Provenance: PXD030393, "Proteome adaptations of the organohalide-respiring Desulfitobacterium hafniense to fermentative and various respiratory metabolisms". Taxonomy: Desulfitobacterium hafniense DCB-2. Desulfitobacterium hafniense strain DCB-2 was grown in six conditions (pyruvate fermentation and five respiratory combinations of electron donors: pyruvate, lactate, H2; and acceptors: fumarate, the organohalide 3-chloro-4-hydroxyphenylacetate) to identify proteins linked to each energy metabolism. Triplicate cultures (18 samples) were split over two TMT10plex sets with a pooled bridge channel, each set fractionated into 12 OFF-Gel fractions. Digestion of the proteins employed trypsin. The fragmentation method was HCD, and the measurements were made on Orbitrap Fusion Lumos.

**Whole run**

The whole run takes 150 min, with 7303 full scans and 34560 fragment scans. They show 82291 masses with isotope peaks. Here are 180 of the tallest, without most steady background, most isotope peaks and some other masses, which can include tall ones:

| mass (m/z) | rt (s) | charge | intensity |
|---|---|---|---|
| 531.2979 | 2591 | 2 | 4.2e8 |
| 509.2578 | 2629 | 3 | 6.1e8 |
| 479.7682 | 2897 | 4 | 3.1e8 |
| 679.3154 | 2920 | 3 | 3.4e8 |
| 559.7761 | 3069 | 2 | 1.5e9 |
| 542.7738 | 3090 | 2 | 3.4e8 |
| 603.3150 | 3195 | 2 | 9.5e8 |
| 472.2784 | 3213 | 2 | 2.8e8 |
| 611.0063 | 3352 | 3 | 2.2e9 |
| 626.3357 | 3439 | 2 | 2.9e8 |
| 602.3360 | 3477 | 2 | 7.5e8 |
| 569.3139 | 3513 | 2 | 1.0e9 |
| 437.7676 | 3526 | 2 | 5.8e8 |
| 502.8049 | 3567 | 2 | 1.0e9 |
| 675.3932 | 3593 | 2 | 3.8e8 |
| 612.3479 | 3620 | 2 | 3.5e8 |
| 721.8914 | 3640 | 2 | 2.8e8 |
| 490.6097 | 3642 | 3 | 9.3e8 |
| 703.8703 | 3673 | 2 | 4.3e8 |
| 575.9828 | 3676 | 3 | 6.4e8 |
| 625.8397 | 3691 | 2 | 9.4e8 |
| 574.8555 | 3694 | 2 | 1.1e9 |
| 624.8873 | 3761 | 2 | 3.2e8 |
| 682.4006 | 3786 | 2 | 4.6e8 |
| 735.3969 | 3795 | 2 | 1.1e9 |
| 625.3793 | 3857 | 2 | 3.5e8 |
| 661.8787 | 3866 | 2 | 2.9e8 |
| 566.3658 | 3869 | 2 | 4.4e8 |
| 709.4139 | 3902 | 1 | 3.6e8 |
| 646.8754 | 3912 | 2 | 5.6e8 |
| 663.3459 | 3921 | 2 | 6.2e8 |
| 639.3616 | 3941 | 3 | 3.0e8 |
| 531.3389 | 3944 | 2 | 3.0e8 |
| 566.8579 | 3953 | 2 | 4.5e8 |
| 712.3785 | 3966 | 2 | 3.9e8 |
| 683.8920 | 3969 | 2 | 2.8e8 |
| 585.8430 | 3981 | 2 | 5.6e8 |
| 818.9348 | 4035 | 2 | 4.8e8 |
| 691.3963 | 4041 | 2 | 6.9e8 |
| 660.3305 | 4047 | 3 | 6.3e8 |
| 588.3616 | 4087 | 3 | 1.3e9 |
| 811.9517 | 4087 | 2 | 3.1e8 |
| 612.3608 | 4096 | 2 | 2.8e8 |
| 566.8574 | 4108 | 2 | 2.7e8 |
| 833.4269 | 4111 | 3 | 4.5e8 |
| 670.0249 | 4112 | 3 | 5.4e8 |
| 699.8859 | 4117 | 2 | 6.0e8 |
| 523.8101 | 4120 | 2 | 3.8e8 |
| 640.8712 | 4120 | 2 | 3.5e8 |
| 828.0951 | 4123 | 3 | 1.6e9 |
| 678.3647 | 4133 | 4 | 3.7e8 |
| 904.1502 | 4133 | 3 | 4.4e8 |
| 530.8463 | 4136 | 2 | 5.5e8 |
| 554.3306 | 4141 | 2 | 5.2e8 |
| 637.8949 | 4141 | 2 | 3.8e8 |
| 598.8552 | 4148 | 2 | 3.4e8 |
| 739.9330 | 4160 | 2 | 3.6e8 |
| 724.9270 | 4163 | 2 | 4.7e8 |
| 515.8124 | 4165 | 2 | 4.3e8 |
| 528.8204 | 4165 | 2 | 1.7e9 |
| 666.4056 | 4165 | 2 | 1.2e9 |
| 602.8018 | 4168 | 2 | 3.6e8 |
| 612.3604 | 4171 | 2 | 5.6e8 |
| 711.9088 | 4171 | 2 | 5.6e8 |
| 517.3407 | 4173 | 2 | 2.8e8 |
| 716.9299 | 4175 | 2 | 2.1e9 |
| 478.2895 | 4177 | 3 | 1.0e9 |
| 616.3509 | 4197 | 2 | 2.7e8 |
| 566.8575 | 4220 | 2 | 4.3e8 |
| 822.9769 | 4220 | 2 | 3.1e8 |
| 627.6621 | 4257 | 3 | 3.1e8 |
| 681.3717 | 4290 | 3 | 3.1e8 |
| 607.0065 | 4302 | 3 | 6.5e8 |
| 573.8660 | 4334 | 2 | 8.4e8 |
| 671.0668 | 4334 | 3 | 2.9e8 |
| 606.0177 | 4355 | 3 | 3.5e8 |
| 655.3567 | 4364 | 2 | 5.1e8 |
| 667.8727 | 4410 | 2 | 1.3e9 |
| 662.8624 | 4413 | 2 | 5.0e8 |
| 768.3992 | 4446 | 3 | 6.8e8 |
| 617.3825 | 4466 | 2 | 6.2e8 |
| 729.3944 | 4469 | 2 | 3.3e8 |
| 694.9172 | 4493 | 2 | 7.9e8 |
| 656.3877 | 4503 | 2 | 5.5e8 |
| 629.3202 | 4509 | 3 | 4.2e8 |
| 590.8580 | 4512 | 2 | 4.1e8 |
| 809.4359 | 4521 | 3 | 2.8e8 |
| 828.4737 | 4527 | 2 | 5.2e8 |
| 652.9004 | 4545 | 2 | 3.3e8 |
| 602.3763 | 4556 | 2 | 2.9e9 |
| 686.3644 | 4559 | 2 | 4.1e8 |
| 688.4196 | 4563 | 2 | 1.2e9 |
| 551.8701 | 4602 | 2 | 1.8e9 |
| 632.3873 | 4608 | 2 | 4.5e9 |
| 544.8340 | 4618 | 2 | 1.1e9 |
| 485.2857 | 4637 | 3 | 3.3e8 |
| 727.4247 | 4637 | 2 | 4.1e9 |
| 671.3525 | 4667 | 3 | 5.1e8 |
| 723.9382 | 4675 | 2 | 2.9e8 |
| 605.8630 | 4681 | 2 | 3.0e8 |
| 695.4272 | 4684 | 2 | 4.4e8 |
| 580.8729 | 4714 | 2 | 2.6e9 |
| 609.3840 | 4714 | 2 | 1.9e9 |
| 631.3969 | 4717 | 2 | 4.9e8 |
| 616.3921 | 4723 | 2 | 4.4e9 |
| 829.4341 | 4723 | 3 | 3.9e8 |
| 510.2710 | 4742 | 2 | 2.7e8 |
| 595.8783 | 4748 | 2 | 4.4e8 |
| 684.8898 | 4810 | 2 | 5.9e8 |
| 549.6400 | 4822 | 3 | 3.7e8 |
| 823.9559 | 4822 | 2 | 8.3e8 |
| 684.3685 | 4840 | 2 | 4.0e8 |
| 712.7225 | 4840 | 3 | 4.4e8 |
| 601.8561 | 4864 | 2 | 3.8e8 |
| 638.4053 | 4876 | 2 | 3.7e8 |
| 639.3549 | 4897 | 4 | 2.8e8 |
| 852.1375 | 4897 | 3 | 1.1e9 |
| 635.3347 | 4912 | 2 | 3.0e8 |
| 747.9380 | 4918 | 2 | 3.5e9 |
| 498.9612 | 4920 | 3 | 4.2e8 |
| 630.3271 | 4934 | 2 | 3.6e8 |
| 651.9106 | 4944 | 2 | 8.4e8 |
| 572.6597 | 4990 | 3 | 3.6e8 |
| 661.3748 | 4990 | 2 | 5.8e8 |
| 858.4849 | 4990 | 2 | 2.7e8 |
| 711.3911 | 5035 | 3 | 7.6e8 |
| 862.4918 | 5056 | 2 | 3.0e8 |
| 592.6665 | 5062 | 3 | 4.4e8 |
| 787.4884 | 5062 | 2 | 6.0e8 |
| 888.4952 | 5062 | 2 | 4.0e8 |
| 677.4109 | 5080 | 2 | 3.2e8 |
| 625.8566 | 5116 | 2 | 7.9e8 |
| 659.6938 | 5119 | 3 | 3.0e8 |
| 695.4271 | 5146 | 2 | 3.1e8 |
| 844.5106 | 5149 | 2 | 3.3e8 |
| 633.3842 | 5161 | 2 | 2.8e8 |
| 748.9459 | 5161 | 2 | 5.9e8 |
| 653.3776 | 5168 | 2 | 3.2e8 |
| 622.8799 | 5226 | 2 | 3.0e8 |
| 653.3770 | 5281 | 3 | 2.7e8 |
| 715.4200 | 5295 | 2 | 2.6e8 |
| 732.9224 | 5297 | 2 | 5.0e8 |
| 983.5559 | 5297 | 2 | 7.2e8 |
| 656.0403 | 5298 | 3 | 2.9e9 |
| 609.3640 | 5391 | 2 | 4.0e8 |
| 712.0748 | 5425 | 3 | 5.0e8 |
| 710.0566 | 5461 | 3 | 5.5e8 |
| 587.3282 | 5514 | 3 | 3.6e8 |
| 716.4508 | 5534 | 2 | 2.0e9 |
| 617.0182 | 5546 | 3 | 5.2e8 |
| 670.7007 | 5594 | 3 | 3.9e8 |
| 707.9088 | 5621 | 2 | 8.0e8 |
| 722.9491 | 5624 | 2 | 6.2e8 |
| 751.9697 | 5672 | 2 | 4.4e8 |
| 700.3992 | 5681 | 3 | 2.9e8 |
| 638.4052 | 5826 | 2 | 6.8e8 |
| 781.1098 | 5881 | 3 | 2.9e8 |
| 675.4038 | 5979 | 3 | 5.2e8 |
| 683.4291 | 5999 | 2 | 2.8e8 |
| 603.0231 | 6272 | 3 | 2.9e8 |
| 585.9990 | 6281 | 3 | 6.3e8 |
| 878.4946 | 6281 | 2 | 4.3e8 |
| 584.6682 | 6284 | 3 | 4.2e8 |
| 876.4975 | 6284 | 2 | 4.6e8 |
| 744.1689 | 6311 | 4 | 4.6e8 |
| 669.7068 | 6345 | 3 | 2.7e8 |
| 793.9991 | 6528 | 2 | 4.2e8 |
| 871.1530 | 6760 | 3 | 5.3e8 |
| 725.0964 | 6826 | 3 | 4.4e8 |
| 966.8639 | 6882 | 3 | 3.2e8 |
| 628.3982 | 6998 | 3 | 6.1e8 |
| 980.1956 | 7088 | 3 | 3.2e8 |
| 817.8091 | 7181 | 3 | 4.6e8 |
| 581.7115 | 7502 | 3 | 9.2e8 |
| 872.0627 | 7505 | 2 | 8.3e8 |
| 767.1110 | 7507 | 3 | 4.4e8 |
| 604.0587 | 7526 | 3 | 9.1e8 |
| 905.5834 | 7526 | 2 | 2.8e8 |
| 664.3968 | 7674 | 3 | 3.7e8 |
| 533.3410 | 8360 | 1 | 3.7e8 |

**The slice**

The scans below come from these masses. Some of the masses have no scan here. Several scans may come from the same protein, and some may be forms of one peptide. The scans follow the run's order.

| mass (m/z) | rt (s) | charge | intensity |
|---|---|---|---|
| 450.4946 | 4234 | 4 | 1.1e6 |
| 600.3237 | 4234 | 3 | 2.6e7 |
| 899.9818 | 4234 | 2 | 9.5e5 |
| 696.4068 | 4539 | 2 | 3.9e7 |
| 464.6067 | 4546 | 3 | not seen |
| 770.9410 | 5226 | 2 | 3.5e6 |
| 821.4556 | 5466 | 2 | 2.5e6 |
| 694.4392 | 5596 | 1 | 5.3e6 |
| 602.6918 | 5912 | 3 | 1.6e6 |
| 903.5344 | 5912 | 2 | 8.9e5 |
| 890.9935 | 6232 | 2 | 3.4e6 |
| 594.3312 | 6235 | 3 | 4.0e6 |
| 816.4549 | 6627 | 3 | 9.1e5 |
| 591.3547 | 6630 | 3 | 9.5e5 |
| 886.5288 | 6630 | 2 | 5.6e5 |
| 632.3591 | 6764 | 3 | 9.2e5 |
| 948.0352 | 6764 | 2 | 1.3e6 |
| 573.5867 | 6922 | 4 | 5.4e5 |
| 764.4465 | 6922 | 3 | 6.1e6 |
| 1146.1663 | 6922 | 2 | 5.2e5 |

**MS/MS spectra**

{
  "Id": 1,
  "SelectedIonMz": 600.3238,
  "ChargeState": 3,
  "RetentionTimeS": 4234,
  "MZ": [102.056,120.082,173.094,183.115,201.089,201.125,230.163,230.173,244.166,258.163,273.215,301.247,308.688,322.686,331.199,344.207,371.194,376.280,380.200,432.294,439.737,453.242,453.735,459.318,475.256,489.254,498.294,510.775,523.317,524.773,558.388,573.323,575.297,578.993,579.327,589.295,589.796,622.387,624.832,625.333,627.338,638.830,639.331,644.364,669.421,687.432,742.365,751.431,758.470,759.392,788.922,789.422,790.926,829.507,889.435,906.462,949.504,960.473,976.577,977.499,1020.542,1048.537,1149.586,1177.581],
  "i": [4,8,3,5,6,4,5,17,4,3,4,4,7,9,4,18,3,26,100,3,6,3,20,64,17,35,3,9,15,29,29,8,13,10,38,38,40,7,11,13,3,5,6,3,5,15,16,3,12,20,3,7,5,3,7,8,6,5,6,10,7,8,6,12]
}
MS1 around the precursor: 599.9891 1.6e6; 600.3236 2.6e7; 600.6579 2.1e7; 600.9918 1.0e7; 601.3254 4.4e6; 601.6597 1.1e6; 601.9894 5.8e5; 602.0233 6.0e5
Explained peaks: y1+ +K[TMT6plex] 376.280 | y2+ +M[Oxidation] 523.317 | y3+ +V 622.387 | y4+ +E 751.431 | b2++ +[TMT6plex]-RE 258.163 | b3+ +E 644.364 | b3++ 322.686 | b4+ +D 759.392 | b4++ 380.200 | b5+ +F 906.462 | b5++ 453.735 | b6+ +A 977.499 | b6++ 489.254 | b7+ +A 1048.537 | b7++ 524.773 | b8+ +E 1177.581 | b8++ 589.295 | b9++ +V 638.830 | y2-CH4SO+ 459.318 | y3-CH4SO+ 558.388 | y4-CH4SO+ 687.432 | y5-CH4SO+ 758.470 | y6-CH4SO+ 829.507 | y7-CH4SO+ 976.577 | b2-NH3+ 498.294 | b3-NH3+ 627.338 | b4-NH3+ 742.365 | b4-H2O++ 371.194 | b5-NH3+ 889.435 | b6-NH3+ 960.473 | a6+ 949.504 | a7+ 1020.542 | a8+ 1149.586 | precursor-CH4SO+++ 578.993 | AE-CO internal 173.094 | AE internal 201.089 | imm E 102.056 | imm F 120.082 | whole tag 230.173 | b8++ isotope 589.796 | b9++ isotope 639.331
Top candidate: [TMT6plex]-REEDFAAEVM[Oxidation]K[TMT6plex] [99%]
Source protein: Elongation factor Ts (tsf, B8FRG4)

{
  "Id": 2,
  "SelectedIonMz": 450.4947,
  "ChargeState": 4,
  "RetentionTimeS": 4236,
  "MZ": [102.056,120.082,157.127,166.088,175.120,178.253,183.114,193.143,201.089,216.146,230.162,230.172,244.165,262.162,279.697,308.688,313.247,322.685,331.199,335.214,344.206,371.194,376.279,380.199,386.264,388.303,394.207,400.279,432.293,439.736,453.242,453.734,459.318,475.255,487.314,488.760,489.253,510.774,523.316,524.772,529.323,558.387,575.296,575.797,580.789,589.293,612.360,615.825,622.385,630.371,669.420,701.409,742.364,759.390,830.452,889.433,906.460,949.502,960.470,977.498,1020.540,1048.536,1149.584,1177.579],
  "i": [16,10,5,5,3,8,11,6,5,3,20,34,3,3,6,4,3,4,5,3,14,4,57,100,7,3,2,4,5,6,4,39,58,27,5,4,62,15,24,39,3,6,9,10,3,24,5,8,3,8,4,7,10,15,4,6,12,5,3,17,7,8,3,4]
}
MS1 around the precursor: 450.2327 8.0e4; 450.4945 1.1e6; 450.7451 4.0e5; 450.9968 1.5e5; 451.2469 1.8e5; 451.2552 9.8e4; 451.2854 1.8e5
The same neutral mass as scan 1, at another charge and at about the same time. Recurring here: scan 1's b6++, b7+, b7++, b8+, b8++, y1+, y2+ and y3+.
Explained peaks: y1+ +K[TMT6plex] 376.279 | y2+ +M[Oxidation] 523.316 | y2++ 262.162 | y3+ +V 622.385 | b3++ +[TMT6plex]-REE 322.685 | b4+ +D 759.390 | b4++ 380.199 | b5+ +F 906.460 | b5++ 453.734 | b6+ +A 977.498 | b6++ 489.253 | b7+ +A 1048.536 | b7++ 524.772 | b8+ +E 1177.579 | b8++ 589.293 | y2-CH4SO+ 459.318 | y2-CH4SO++ 230.162 | y3-CH4SO+ 558.387 | b4-NH3+ 742.364 | b4-H2O++ 371.194 | b5-NH3+ 889.433 | b6-NH3+ 960.470 | a6+ 949.502 | a7+ 1020.540 | a8+ 1149.584 | AE internal 201.089 | imm E 102.056 | imm F 120.082 | whole tag 230.172
Top candidate: [TMT6plex]-REEDFAAEVM[Oxidation]K[TMT6plex] [99%]
Source protein: Elongation factor Ts (tsf, B8FRG4)

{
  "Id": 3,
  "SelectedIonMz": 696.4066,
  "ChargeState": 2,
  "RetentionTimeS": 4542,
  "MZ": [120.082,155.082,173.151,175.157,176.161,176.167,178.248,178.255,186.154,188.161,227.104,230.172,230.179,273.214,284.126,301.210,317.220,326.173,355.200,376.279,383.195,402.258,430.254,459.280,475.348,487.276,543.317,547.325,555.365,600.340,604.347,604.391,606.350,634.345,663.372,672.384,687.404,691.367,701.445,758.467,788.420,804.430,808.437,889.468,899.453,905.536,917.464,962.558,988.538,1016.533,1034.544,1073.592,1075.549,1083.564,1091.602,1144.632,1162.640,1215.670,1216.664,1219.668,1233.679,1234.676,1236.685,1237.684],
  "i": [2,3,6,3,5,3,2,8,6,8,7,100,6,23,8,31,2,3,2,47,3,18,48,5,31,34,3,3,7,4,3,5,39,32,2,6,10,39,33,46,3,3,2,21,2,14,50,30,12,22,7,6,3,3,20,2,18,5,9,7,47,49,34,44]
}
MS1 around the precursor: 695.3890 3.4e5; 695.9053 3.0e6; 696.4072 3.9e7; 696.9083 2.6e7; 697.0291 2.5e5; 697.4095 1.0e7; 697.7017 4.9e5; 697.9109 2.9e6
Explained peaks: y1+ +K[TMT6plex] 376.279 | y2+ +V 475.348 | y3+ +E 604.391 | y4+ +P 701.445 | y5+ +G 758.467 | y6+ +F 905.536 | y7+ +G 962.558 | y8+ +E 1091.602 | b1+ +[TMT6plex]-A 301.210 | b2+ +E 430.254 | b3+ +G 487.276 | b4+ +F 634.345 | b5+ +G 691.367 | b6+ +P 788.420 | b7+ +E 917.464 | b8+ +V 1016.533 | y8-H2O+ 1073.592 | b7-H2O+ 899.453 | a1+ 273.214 | a2+ 402.258 | a3+ 459.280 | a4+ 606.350 | a5+ 663.372 | a7+ 889.468 | a8+ 988.538 | precursor-H2O++ 687.404 | GP internal 155.082 | PE internal 227.104 | GPE internal 284.126 | PEV internal 326.173 | GPEV internal 383.195 | imm F 120.082 | whole tag 230.172
Top candidate: [TMT6plex]-AEGFGPEVK[TMT6plex] [99%]
Source protein: Glutamyl-tRNA(Gln) amidotransferase subunit A (gatA, B8FP46)

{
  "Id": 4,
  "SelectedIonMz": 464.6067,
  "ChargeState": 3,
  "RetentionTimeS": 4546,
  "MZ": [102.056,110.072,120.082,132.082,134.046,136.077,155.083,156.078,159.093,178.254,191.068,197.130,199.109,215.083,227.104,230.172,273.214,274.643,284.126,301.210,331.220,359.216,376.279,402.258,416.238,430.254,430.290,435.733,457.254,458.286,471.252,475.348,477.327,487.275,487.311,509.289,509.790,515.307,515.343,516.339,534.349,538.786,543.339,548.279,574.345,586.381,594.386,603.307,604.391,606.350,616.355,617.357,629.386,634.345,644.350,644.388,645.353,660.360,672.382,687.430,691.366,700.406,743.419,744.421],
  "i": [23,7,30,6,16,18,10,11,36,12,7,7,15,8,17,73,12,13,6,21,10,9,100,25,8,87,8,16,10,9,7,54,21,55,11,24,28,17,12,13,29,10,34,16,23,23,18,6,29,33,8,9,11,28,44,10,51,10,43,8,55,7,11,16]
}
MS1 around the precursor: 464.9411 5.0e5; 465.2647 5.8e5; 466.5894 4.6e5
Same neutral mass as scan 3, at another charge and at about the same time. Recurring here: that scan's b1+, b2+, b3+, b4+, b5+, y1+, y2+ and y3+.
Explained peaks: y1+ +K[TMT6plex] 376.279 | y2+ +V 475.348 | y3+ +E 604.391 | b1+ +[TMT6plex]-A 301.210 | b2+ +E 430.254 | b3+ +G 487.275 | b4+ +F 634.345 | b5+ +G 691.366 | y3-H2O+ 586.381 | a1+ 273.214 | a2+ 402.258 | a4+ 606.350 | GPE internal 284.126 | imm E 102.056 | imm F 120.082 | whole tag 230.172
Top candidate: [TMT6plex]-AEGFGPEVK[TMT6plex] [99%]
Source protein: Glutamyl-tRNA(Gln) amidotransferase subunit A (gatA, B8FP46)

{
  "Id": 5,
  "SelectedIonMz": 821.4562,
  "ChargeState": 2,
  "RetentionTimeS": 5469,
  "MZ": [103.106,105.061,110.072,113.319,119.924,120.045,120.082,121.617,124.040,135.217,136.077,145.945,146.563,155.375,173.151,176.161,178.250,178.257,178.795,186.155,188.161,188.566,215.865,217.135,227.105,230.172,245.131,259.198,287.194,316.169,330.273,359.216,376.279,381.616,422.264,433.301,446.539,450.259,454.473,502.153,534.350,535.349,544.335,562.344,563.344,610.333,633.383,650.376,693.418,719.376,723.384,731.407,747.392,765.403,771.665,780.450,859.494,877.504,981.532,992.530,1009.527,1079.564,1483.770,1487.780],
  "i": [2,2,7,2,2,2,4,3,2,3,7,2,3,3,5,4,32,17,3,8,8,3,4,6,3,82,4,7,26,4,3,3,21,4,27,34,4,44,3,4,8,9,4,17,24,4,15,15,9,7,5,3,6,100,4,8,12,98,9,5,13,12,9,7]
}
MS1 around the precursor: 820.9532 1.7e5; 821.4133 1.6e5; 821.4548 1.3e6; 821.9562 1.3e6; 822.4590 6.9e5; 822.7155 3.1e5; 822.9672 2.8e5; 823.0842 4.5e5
Explained peaks: y1+ +K[TMT6plex] 376.279 | y2+ +G 433.301 | y3+ +E 562.344 | y4+ +A 633.383 | y5+ +F 780.450 | y6+ +P 877.504 | y7+ +D 992.530 | y8+ +S 1079.564 | b1+ +[TMT6plex]-G 287.194 | b2+ +Y 450.259 | b3+ +I 563.344 | b4+ +S 650.376 | b5+ +D 765.403 | b7+ +PF 1009.527 | y3-H2O+ 544.335 | y6-H2O+ 859.494 | b5-H2O+ 747.392 | a1+ 259.198 | a2+ 422.264 | a3+ 535.349 | a7+ 981.532 | PF-CO internal 217.135 | PF internal 245.131 | PFA internal 316.169 | imm F 120.082 | imm Y 136.077 | whole tag 230.172
Top candidate: [TMT6plex]-GYISDPFAEGK[TMT6plex] [99%]
Source protein: pPIWI-RE three-gene island domain-containing protein (Dhaf_0646, B8FVS5)

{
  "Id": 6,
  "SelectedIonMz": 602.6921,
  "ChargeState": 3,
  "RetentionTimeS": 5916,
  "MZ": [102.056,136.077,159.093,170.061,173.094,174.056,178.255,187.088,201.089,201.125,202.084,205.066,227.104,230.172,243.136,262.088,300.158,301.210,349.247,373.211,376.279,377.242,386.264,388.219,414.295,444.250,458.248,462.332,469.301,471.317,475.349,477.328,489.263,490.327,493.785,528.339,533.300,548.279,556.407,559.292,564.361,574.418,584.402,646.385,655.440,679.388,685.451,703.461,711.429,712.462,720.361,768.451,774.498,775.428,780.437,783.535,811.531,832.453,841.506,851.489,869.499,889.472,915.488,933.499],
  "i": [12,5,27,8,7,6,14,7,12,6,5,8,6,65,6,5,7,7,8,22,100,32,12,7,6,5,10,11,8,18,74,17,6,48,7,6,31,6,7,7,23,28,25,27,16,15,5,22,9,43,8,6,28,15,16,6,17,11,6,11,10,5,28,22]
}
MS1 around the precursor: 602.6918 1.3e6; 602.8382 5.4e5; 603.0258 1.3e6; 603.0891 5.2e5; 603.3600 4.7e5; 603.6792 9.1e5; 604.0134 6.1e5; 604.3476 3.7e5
Explained peaks: y1+ +K[TMT6plex] 376.279 | y2+ +V 475.349 | y3+ +V 574.418 | y4+ +E 703.461 | y5+ +A 774.498 | b2+ +[TMT6plex]-VG 386.264 | b3+ +M[Oxidation] 533.300 | b4+ +L 646.385 | b5+ +E 775.428 | b6+ +G 832.453 | b7+ +T 933.499 | y3-H2O+ 556.407 | y4-H2O+ 685.451 | b3-CH4SO+ 469.301 | b5-CH4SO+ 711.429 | b6-CH4SO+ 768.451 | b7-CH4SO+ 869.499 | b7-H2O+ 915.488 | LEG internal 300.158 | imm E 102.056 | whole tag 230.172
Top candidate: [TMT6plex]-VGM[Oxidation]LEGTVAEVVK[TMT6plex] [99%]
Source protein: pPIWI-RE three-gene island domain-containing protein (Dhaf_0646, B8FVS5)

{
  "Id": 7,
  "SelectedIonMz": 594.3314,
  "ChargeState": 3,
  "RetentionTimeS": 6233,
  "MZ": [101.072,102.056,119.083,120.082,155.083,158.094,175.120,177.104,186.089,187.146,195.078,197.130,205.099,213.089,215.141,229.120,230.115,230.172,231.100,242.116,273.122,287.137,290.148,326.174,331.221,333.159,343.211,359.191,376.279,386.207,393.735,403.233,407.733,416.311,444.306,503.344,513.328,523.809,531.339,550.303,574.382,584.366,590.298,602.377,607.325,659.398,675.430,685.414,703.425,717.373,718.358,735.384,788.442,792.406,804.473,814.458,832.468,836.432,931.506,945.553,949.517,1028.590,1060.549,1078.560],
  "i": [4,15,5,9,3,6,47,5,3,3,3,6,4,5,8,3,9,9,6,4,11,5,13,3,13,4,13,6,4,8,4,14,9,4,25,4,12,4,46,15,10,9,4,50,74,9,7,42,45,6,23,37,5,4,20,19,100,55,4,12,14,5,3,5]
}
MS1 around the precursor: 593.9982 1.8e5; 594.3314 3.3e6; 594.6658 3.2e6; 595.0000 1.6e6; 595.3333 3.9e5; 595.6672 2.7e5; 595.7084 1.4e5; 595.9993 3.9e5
Explained peaks: y1+ +R 175.120 | y2+ +D 290.148 | y3+ +L 403.233 | y4+ +F 550.303 | y5+ +G 607.325 | y6+ +Q 735.384 | y7+ +T 836.432 | y8+ +L 949.517 | y9+ +E 1078.560 | b1+ +[TMT6plex]-T 331.221 | b2+ +L 444.306 | b3+ +S 531.339 | b4+ +A 602.377 | b5+ +T 703.425 | b6+ +E 832.468 | b7+ +L 945.553 | y1-NH3+ 158.094 | y2-NH3+ 273.122 | y3-NH3+ 386.207 | y6-H2O+ 717.373 | y6-NH3+ 718.358 | y6-H2O++ 359.191 | y8-H2O+ 931.506 | y9-H2O+ 1060.549 | b3-H2O+ 513.328 | b4-H2O+ 584.366 | b5-H2O+ 685.414 | b6-H2O+ 814.458 | b8-H2O+ 1028.590 | a2+ 416.311 | a3+ 503.344 | a4+ 574.382 | a5+ 675.430 | a6+ 804.473 | GF-CO internal 177.104 | QG internal 186.089 | LT-CO internal 187.146 | LT-H2O internal 197.130 | GF internal 205.099 | TE-H2O internal 213.089 | LT internal 215.141 | LD internal 229.120 | TQ internal 230.115 | TE internal 231.100 | TQG internal 287.137 | QGF internal 333.159 | imm Q 101.072 | imm E 102.056 | imm F 120.082 | whole tag 230.172
Top candidate: [TMT6plex]-TLSATELTQGFLDR [99%]
Source protein: Glutamyl-tRNA(Gln) amidotransferase subunit A (gatA, B8FP46)

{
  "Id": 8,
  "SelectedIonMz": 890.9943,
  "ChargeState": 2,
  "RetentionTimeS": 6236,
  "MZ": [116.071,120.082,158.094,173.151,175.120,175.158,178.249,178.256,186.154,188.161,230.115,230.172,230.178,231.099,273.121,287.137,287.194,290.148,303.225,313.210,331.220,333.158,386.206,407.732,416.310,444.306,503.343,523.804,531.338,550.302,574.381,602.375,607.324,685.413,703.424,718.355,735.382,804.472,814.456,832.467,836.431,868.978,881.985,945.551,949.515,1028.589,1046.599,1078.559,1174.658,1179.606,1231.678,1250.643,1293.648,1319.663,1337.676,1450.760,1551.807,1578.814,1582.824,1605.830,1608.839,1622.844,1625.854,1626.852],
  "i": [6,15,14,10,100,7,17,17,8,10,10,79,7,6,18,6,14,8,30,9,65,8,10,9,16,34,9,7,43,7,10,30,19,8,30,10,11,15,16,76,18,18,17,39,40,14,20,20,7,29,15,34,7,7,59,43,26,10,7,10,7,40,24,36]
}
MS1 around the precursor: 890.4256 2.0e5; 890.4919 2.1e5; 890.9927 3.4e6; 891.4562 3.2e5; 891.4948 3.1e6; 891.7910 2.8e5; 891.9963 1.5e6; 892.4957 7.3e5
Same neutral mass as scan 7, at another charge and at about the same time. Shared peaks include scan 7's y1+, y2+, y4+, y5+, y6+, y7+, y8+ and y9+.
Explained peaks: y1+ +R 175.120 | y2+ +D 290.148 | y4+ +FL 550.302 | y5+ +G 607.324 | y6+ +Q 735.382 | y7+ +T 836.431 | y8+ +L 949.515 | y9+ +E 1078.559 | y10+ +T 1179.606 | y11+ +A 1250.643 | y12+ +S 1337.676 | y13+ +L 1450.760 | b1+ +[TMT6plex]-T 331.220 | b2+ +L 444.306 | b3+ +S 531.338 | b4+ +A 602.375 | b5+ +T 703.424 | b6+ +E 832.467 | b7+ +L 945.551 | b8+ +T 1046.599 | b9+ +Q 1174.658 | b10+ +G 1231.678 | y1-NH3+ 158.094 | y2-NH3+ 273.121 | y3-NH3+ 386.206 | y6-NH3+ 718.355 | y12-H2O+ 1319.663 | b5-H2O+ 685.413 | b6-H2O+ 814.456 | b8-H2O+ 1028.589 | a1+ 303.225 | a2+ 416.310 | a3+ 503.343 | a4+ 574.381 | a6+ 804.472 | precursor-H2O++ 881.985 | TQ internal 230.115 | TE internal 231.099 | TQG internal 287.137 | QGF internal 333.158 | imm F 120.082 | whole tag 230.172
Top candidate: [TMT6plex]-TLSATELTQGFLDR [99%]
Source protein: Glutamyl-tRNA(Gln) amidotransferase subunit A (gatA, B8FP46)

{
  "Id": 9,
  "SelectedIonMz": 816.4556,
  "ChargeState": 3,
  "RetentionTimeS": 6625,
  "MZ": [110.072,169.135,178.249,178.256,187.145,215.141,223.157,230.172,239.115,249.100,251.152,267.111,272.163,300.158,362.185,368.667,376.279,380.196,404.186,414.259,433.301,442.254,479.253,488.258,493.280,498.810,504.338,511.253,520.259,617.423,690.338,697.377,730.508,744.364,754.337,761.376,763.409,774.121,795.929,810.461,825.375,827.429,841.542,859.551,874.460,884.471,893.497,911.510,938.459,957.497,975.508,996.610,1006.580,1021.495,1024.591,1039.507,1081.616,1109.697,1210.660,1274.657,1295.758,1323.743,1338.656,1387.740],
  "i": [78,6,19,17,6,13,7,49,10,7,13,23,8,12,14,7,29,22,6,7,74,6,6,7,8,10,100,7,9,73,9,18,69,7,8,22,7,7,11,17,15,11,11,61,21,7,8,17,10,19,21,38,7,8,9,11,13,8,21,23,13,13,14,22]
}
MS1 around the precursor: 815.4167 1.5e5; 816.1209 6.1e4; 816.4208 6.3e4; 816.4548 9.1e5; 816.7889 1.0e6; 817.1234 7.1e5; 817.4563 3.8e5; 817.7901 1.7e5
Explained peaks: y1+ +K[TMT6plex] 376.279 | y2+ +G 433.301 | y3+ +A 504.338 | y4+ +L 617.423 | y5+ +L 730.508 | y6+ +E 859.551 | y7+ +H 996.610 | y7++ 498.810 | y8+ +L 1109.697 | y10+ +GE 1295.758 | b4+ 754.337 | b5+ +A 825.375 | b6+ +L 938.459 | b7+ +T 1039.507 | b10+ +IGE 1338.656 | y6-H2O+ 841.542 | b2-CH4SO+ 442.254 | b4-CH4SO+ 690.338 | b5-CH4SO+ 761.376 | b6-CH4SO+ 874.460 | b7-CH4SO+ 975.508 | b7-H2O+ 1021.495 | b10-CH4SO+ 1274.657 | b11-CH4SO+ 1387.740 | LT-CO internal 187.145 | LT internal 215.141 | LH-CO internal 223.157 | HE-CO internal 239.115 | HE-H2O internal 249.100 | LH internal 251.152 | HE internal 267.111 | TIG internal 272.163 | IGE internal 300.158 | ELH-H2O internal 362.185 | ELH internal 380.196 | LHEL internal 493.280 | imm H 110.072 | whole tag 230.172
Top candidate: [TMT6plex]-M[Oxidation]EM[Oxidation]TALTIGELHELLAGK[TMT6plex] [99%]
Source protein: Glutamyl-tRNA(Gln) amidotransferase subunit A (gatA, B8FP46)

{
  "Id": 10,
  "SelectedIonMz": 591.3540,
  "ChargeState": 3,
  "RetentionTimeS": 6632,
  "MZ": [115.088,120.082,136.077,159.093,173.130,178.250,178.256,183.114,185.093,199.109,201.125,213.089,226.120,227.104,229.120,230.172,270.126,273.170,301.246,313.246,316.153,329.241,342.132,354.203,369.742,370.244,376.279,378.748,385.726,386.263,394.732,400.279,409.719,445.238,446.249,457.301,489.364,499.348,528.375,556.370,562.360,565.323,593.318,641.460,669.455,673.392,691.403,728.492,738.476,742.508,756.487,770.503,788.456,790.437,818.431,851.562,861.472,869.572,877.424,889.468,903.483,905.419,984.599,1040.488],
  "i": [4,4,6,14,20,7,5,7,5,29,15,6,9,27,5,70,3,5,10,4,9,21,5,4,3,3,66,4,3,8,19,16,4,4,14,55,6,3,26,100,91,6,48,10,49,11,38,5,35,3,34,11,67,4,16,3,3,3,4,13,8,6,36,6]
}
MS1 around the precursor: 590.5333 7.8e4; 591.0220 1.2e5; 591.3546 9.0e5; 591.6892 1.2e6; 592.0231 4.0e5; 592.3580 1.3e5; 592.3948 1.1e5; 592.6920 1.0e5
Explained peaks: y1+ +K[TMT6plex] 376.279 | y2+ +W 562.360 | y3+ +E 691.403 | y4+ +P 788.456 | y4++ 394.732 | y5+ +D 903.483 | b1+ +[TMT6plex]-V 329.241 | b2+ +A 400.279 | b3+ +G 457.301 | b4+ +V 556.370 | b5+ +L 669.455 | b6+ +S 756.487 | b7+ +L 869.572 | b8+ +D 984.599 | y2-NH3++ 273.170 | y3-H2O+ 673.392 | y4-H2O++ 385.726 | b6-H2O+ 738.476 | b7-H2O+ 851.562 | a1+ 301.246 | a4+ 528.375 | a5+ 641.460 | a6+ 728.492 | LS-CO internal 173.130 | LS-H2O internal 183.114 | DP-CO internal 185.093 | PE-CO internal 199.109 | LS internal 201.125 | DP internal 213.089 | PE internal 227.104 | LD internal 229.120 | SLD internal 316.153 | DPE internal 342.132 | imm W 159.093 | whole tag 230.172
Top candidate: [TMT6plex]-VAGVLSLDPEWK[TMT6plex] [99%]
Source protein: pPIWI-RE three-gene island domain-containing protein (Dhaf_0646, B8FVS5)

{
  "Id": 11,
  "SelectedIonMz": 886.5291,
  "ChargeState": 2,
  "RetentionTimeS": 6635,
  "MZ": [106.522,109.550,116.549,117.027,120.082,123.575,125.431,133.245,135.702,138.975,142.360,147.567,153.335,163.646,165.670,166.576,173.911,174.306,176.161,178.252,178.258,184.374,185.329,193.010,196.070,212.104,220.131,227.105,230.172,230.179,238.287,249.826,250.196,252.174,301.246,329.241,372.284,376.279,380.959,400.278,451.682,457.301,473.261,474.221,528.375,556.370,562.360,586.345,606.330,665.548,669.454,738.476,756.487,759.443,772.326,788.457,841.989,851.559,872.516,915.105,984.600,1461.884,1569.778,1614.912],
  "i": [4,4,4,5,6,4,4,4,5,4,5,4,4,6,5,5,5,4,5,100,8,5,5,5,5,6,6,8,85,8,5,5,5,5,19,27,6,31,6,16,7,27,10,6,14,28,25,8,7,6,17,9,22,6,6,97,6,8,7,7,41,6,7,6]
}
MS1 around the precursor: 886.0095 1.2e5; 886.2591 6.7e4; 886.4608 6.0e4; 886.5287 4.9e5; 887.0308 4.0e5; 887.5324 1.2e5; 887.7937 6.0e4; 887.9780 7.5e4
The same neutral mass as scan 10, in a different charge state and at about the same time. Recurring here: scan 10's b3+, b4+, b5+, b6+, b8+, y1+, y2+ and y4+.
Explained peaks: y1+ +K[TMT6plex] 376.279 | y2+ +W 562.360 | y4+ +PE 788.457 | b1+ +[TMT6plex]-V 329.241 | b2+ +A 400.278 | b3+ +G 457.301 | b4+ +V 556.370 | b5+ +L 669.454 | b6+ +S 756.487 | b8+ +LD 984.600 | b6-H2O+ 738.476 | b7-H2O+ 851.559 | a1+ 301.246 | a2+ 372.284 | a4+ 528.375 | PE internal 227.105 | whole tag 230.172
Top candidate: [TMT6plex]-VAGVLSLDPEWK[TMT6plex] [99%]
Source protein: pPIWI-RE three-gene island domain-containing protein (Dhaf_0646, B8FVS5)

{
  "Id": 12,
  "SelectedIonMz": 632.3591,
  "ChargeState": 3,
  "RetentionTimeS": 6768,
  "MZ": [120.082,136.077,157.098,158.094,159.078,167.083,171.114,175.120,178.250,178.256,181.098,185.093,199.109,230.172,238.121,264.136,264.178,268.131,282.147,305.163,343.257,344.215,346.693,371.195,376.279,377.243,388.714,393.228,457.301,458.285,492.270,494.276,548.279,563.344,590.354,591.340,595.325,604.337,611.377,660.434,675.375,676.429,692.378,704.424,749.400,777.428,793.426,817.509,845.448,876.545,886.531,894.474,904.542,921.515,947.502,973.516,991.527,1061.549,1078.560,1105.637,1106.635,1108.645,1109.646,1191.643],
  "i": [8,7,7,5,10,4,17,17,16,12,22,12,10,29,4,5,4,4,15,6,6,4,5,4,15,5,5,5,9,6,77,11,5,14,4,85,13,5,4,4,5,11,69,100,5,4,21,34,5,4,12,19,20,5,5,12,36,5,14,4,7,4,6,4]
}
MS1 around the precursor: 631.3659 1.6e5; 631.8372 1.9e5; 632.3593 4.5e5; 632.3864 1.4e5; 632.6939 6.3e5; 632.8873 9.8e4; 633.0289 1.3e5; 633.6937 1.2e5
Explained peaks: y1+ +R 175.120 | y3+ +AF 393.228 | y4+ +T 494.276 | y5+ +T 595.325 | y6+ +P 692.378 | y6++ 346.693 | y7+ +T 793.426 | y8+ +T 894.474 | y9+ +P 991.527 | y10+ +S 1078.560 | y11+ +L 1191.643 | b1+ +[TMT6plex]-F 377.243 | b2+ +D 492.270 | b3+ +V 591.340 | b4+ +L 704.424 | b5+ +L 817.509 | b6+ +S 904.542 | y1-NH3+ 158.094 | y2-NH3+ 305.163 | y9-H2O+ 973.516 | b6-H2O+ 886.531 | a3+ 563.344 | a4+ 676.429 | a6+ 876.545 | SP-CO internal 157.098 | SP-H2O internal 167.083 | PT-CO internal 171.114 | PT-H2O internal 181.098 | SP internal 185.093 | PT internal 199.109 | PTTA internal 371.195 | imm F 120.082 | whole tag 230.172
Top candidate: [TMT6plex]-FDVLLSPTTPTTAFR [99%]
Source protein: Glutamyl-tRNA(Gln) amidotransferase subunit A (gatA, B8FP46)

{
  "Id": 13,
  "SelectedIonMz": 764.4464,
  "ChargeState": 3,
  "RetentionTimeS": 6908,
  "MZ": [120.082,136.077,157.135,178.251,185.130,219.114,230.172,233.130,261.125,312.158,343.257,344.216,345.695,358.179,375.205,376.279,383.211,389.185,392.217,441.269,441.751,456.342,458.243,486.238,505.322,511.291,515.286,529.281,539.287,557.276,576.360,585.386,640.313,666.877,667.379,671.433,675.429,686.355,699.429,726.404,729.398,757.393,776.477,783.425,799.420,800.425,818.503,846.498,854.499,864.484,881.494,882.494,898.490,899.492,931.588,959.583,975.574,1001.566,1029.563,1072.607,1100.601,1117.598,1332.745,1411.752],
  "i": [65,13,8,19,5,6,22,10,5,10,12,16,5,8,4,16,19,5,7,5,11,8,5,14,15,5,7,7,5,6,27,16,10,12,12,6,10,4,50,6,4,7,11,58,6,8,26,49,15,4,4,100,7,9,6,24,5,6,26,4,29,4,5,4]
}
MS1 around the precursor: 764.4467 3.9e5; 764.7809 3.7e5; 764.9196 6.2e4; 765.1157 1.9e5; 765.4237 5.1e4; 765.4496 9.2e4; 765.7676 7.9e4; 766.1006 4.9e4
Explained peaks: y1+ +K[TMT6plex] 376.279 | y2+ +E 505.322 | y3+ +A 576.360 | y4+ +V 675.429 | y5+ +T 776.477 | y7+ +QA 975.574 | y10+ +PPY 1332.745 | y10++ 666.877 | b1+ +[TMT6plex]-I 343.257 | b2+ +L 456.342 | b3+ +E 585.386 | b4+ +N 699.429 | b5+ +F 846.498 | b6+ +I 959.583 | a4+ 671.433 | a5+ 818.503 | a6+ 931.588 | PPY internal 358.179 | NFI internal 375.205 | PYQ internal 389.185 | PPYQ internal 486.238 | PPYQA internal 557.276 | imm F 120.082 | imm Y 136.077 | whole tag 230.172 | y10++ isotope 667.379
Top candidate: [TMT6plex]-ILENFIPPYQATVAEK[TMT6plex] [99%]
Source protein: Glutamyl-tRNA(Gln) amidotransferase subunit A (gatA, B8FP46)

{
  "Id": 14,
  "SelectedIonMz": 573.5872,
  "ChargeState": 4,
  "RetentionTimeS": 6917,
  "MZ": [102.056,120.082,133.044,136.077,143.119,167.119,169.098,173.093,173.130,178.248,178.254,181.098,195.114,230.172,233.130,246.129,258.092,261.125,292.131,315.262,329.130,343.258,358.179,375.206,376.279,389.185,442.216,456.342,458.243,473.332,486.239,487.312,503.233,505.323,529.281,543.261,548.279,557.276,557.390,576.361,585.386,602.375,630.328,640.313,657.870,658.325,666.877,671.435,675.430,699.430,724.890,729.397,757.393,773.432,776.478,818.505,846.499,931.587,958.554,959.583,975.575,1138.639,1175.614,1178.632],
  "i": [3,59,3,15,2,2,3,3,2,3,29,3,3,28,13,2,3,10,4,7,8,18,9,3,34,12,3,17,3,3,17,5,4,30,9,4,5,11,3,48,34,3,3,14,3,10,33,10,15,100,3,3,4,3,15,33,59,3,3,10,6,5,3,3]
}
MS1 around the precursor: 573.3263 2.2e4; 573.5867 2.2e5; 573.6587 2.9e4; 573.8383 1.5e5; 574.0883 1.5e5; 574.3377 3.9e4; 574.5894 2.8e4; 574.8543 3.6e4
Same neutral mass as scan 13, at another charge and at about the same time. The peaks in common include scan 13's b6+, y1+, y2+, y3+, y4+, y5+, y7+ and y10++.
Explained peaks: y1+ +K[TMT6plex] 376.279 | y2+ +E 505.323 | y3+ +A 576.361 | y4+ +V 675.430 | y5+ +T 776.478 | y7+ +QA 975.575 | y8+ +Y 1138.639 | y10++ +PP 666.877 | b1+ +[TMT6plex]-I 343.258 | b2+ +L 456.342 | b3+ +E 585.386 | b4+ +N 699.430 | b5+ +F 846.499 | b6+ +I 959.583 | y2-H2O+ 487.312 | y7-NH3+ 958.554 | y10-H2O++ 657.870 | a1+ 315.262 | a3+ 557.390 | a4+ 671.435 | a5+ 818.505 | a6+ 931.587 | PP-CO internal 167.119 | AT internal 173.093 | PP internal 195.114 | PY-CO internal 233.130 | PY internal 261.125 | YQ internal 292.131 | PPY internal 358.179 | NFI internal 375.206 | PYQ internal 389.185 | PPYQ internal 486.239 | PPYQA internal 557.276 | PPYQAT internal 658.325 | imm E 102.056 | imm F 120.082 | imm Y 136.077 | whole tag 230.172
Top candidate: [TMT6plex]-ILENFIPPYQATVAEK[TMT6plex] [99%]
Source protein: Glutamyl-tRNA(Gln) amidotransferase subunit A (gatA, B8FP46)

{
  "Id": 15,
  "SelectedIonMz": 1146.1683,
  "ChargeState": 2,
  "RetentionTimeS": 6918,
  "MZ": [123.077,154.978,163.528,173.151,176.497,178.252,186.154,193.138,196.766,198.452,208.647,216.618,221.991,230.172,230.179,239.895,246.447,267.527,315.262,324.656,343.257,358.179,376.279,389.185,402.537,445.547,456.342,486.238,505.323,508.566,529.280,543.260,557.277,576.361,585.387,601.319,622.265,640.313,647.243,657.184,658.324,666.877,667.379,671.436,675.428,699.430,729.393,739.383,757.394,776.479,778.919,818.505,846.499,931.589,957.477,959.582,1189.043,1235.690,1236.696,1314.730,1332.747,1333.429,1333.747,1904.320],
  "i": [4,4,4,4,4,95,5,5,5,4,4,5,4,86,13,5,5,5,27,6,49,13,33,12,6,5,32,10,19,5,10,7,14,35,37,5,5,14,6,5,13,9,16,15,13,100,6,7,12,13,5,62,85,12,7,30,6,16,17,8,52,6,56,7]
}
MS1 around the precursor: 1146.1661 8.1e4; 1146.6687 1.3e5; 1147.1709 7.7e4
The same neutral mass as scan 14, in a different charge state and at about the same time. The peaks in common include that scan's b5+, b6+, y1+, y2+, y3+, y4+, y5+ and y10++.
Explained peaks: y1+ +K[TMT6plex] 376.279 | y2+ +E 505.323 | y3+ +A 576.361 | y4+ +V 675.428 | y5+ +T 776.479 | y9+ 1235.690 | y10+ +P 1332.747 | y10++ 666.877 | b1+ +[TMT6plex]-I 343.257 | b2+ +L 456.342 | b3+ +E 585.387 | b4+ +N 699.430 | b5+ +F 846.499 | b6+ +I 959.582 | y10-H2O+ 1314.730 | a1+ 315.262 | a4+ 671.436 | a5+ 818.505 | a6+ 931.589 | PPY internal 358.179 | PYQ internal 389.185 | PPYQ internal 486.238 | PPYQA internal 557.277 | PPYQAT internal 658.324 | whole tag 230.172 | y9+ isotope 1236.696 | y10+ isotope 1333.747
Top candidate: [TMT6plex]-ILENFIPPYQATVAEK[TMT6plex] [99%]
Source protein: Glutamyl-tRNA(Gln) amidotransferase subunit A (gatA, B8FP46)

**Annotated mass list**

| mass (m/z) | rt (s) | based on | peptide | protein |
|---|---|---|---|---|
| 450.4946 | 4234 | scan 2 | [TMT6plex]-REEDFAAEVM[Oxidation]K[TMT6plex] | tsf |
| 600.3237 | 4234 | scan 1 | [TMT6plex]-REEDFAAEVM[Oxidation]K[TMT6plex] | tsf |
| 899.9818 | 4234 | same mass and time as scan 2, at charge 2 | [TMT6plex]-REEDFAAEVM[Oxidation]K[TMT6plex] | tsf |
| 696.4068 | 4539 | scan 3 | [TMT6plex]-AEGFGPEVK[TMT6plex] | gatA |
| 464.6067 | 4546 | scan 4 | [TMT6plex]-AEGFGPEVK[TMT6plex] | gatA |
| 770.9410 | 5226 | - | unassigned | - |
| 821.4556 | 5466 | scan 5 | [TMT6plex]-GYISDPFAEGK[TMT6plex] | pPIWI-RE three-gene island domain-containing protein (B8FVS5) |
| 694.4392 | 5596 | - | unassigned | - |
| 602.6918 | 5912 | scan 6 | [TMT6plex]-VGM[Oxidation]LEGTVAEVVK[TMT6plex] | pPIWI-RE three-gene island domain-containing protein (B8FVS5) |
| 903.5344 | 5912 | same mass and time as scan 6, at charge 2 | [TMT6plex]-VGM[Oxidation]LEGTVAEVVK[TMT6plex] | pPIWI-RE three-gene island domain-containing protein (B8FVS5) |
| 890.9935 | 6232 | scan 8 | [TMT6plex]-TLSATELTQGFLDR | gatA |
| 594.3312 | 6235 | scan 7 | [TMT6plex]-TLSATELTQGFLDR | gatA |
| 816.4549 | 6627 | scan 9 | [TMT6plex]-M[Oxidation]EM[Oxidation]TALTIGELHELLAGK[TMT6plex] | gatA |
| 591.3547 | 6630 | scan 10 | [TMT6plex]-VAGVLSLDPEWK[TMT6plex] | pPIWI-RE three-gene island domain-containing protein (B8FVS5) |
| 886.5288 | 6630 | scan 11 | [TMT6plex]-VAGVLSLDPEWK[TMT6plex] | pPIWI-RE three-gene island domain-containing protein (B8FVS5) |
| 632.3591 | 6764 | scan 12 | [TMT6plex]-FDVLLSPTTPTTAFR | gatA |
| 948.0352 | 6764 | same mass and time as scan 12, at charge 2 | [TMT6plex]-FDVLLSPTTPTTAFR | gatA |
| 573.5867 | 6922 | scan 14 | [TMT6plex]-ILENFIPPYQATVAEK[TMT6plex] | gatA |
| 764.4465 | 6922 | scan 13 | [TMT6plex]-ILENFIPPYQATVAEK[TMT6plex] | gatA |
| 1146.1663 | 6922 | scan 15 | [TMT6plex]-ILENFIPPYQATVAEK[TMT6plex] | gatA |

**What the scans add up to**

- Scans 3, 4, 7, 8, 9, 12, 13, 14 and 15: 5 peptides of Glutamyl-tRNA(Gln) amidotransferase subunit A (gatA, B8FP46). These scans cover residues 1-32, 95-110, 348-356 and 396-410 of its 491 residues.
- Scans 5, 6, 10 and 11: 3 peptides of pPIWI-RE three-gene island domain-containing protein (Dhaf_0646, B8FVS5). These scans cover residues 268-280, 541-551 and 798-809 of its 1025 residues.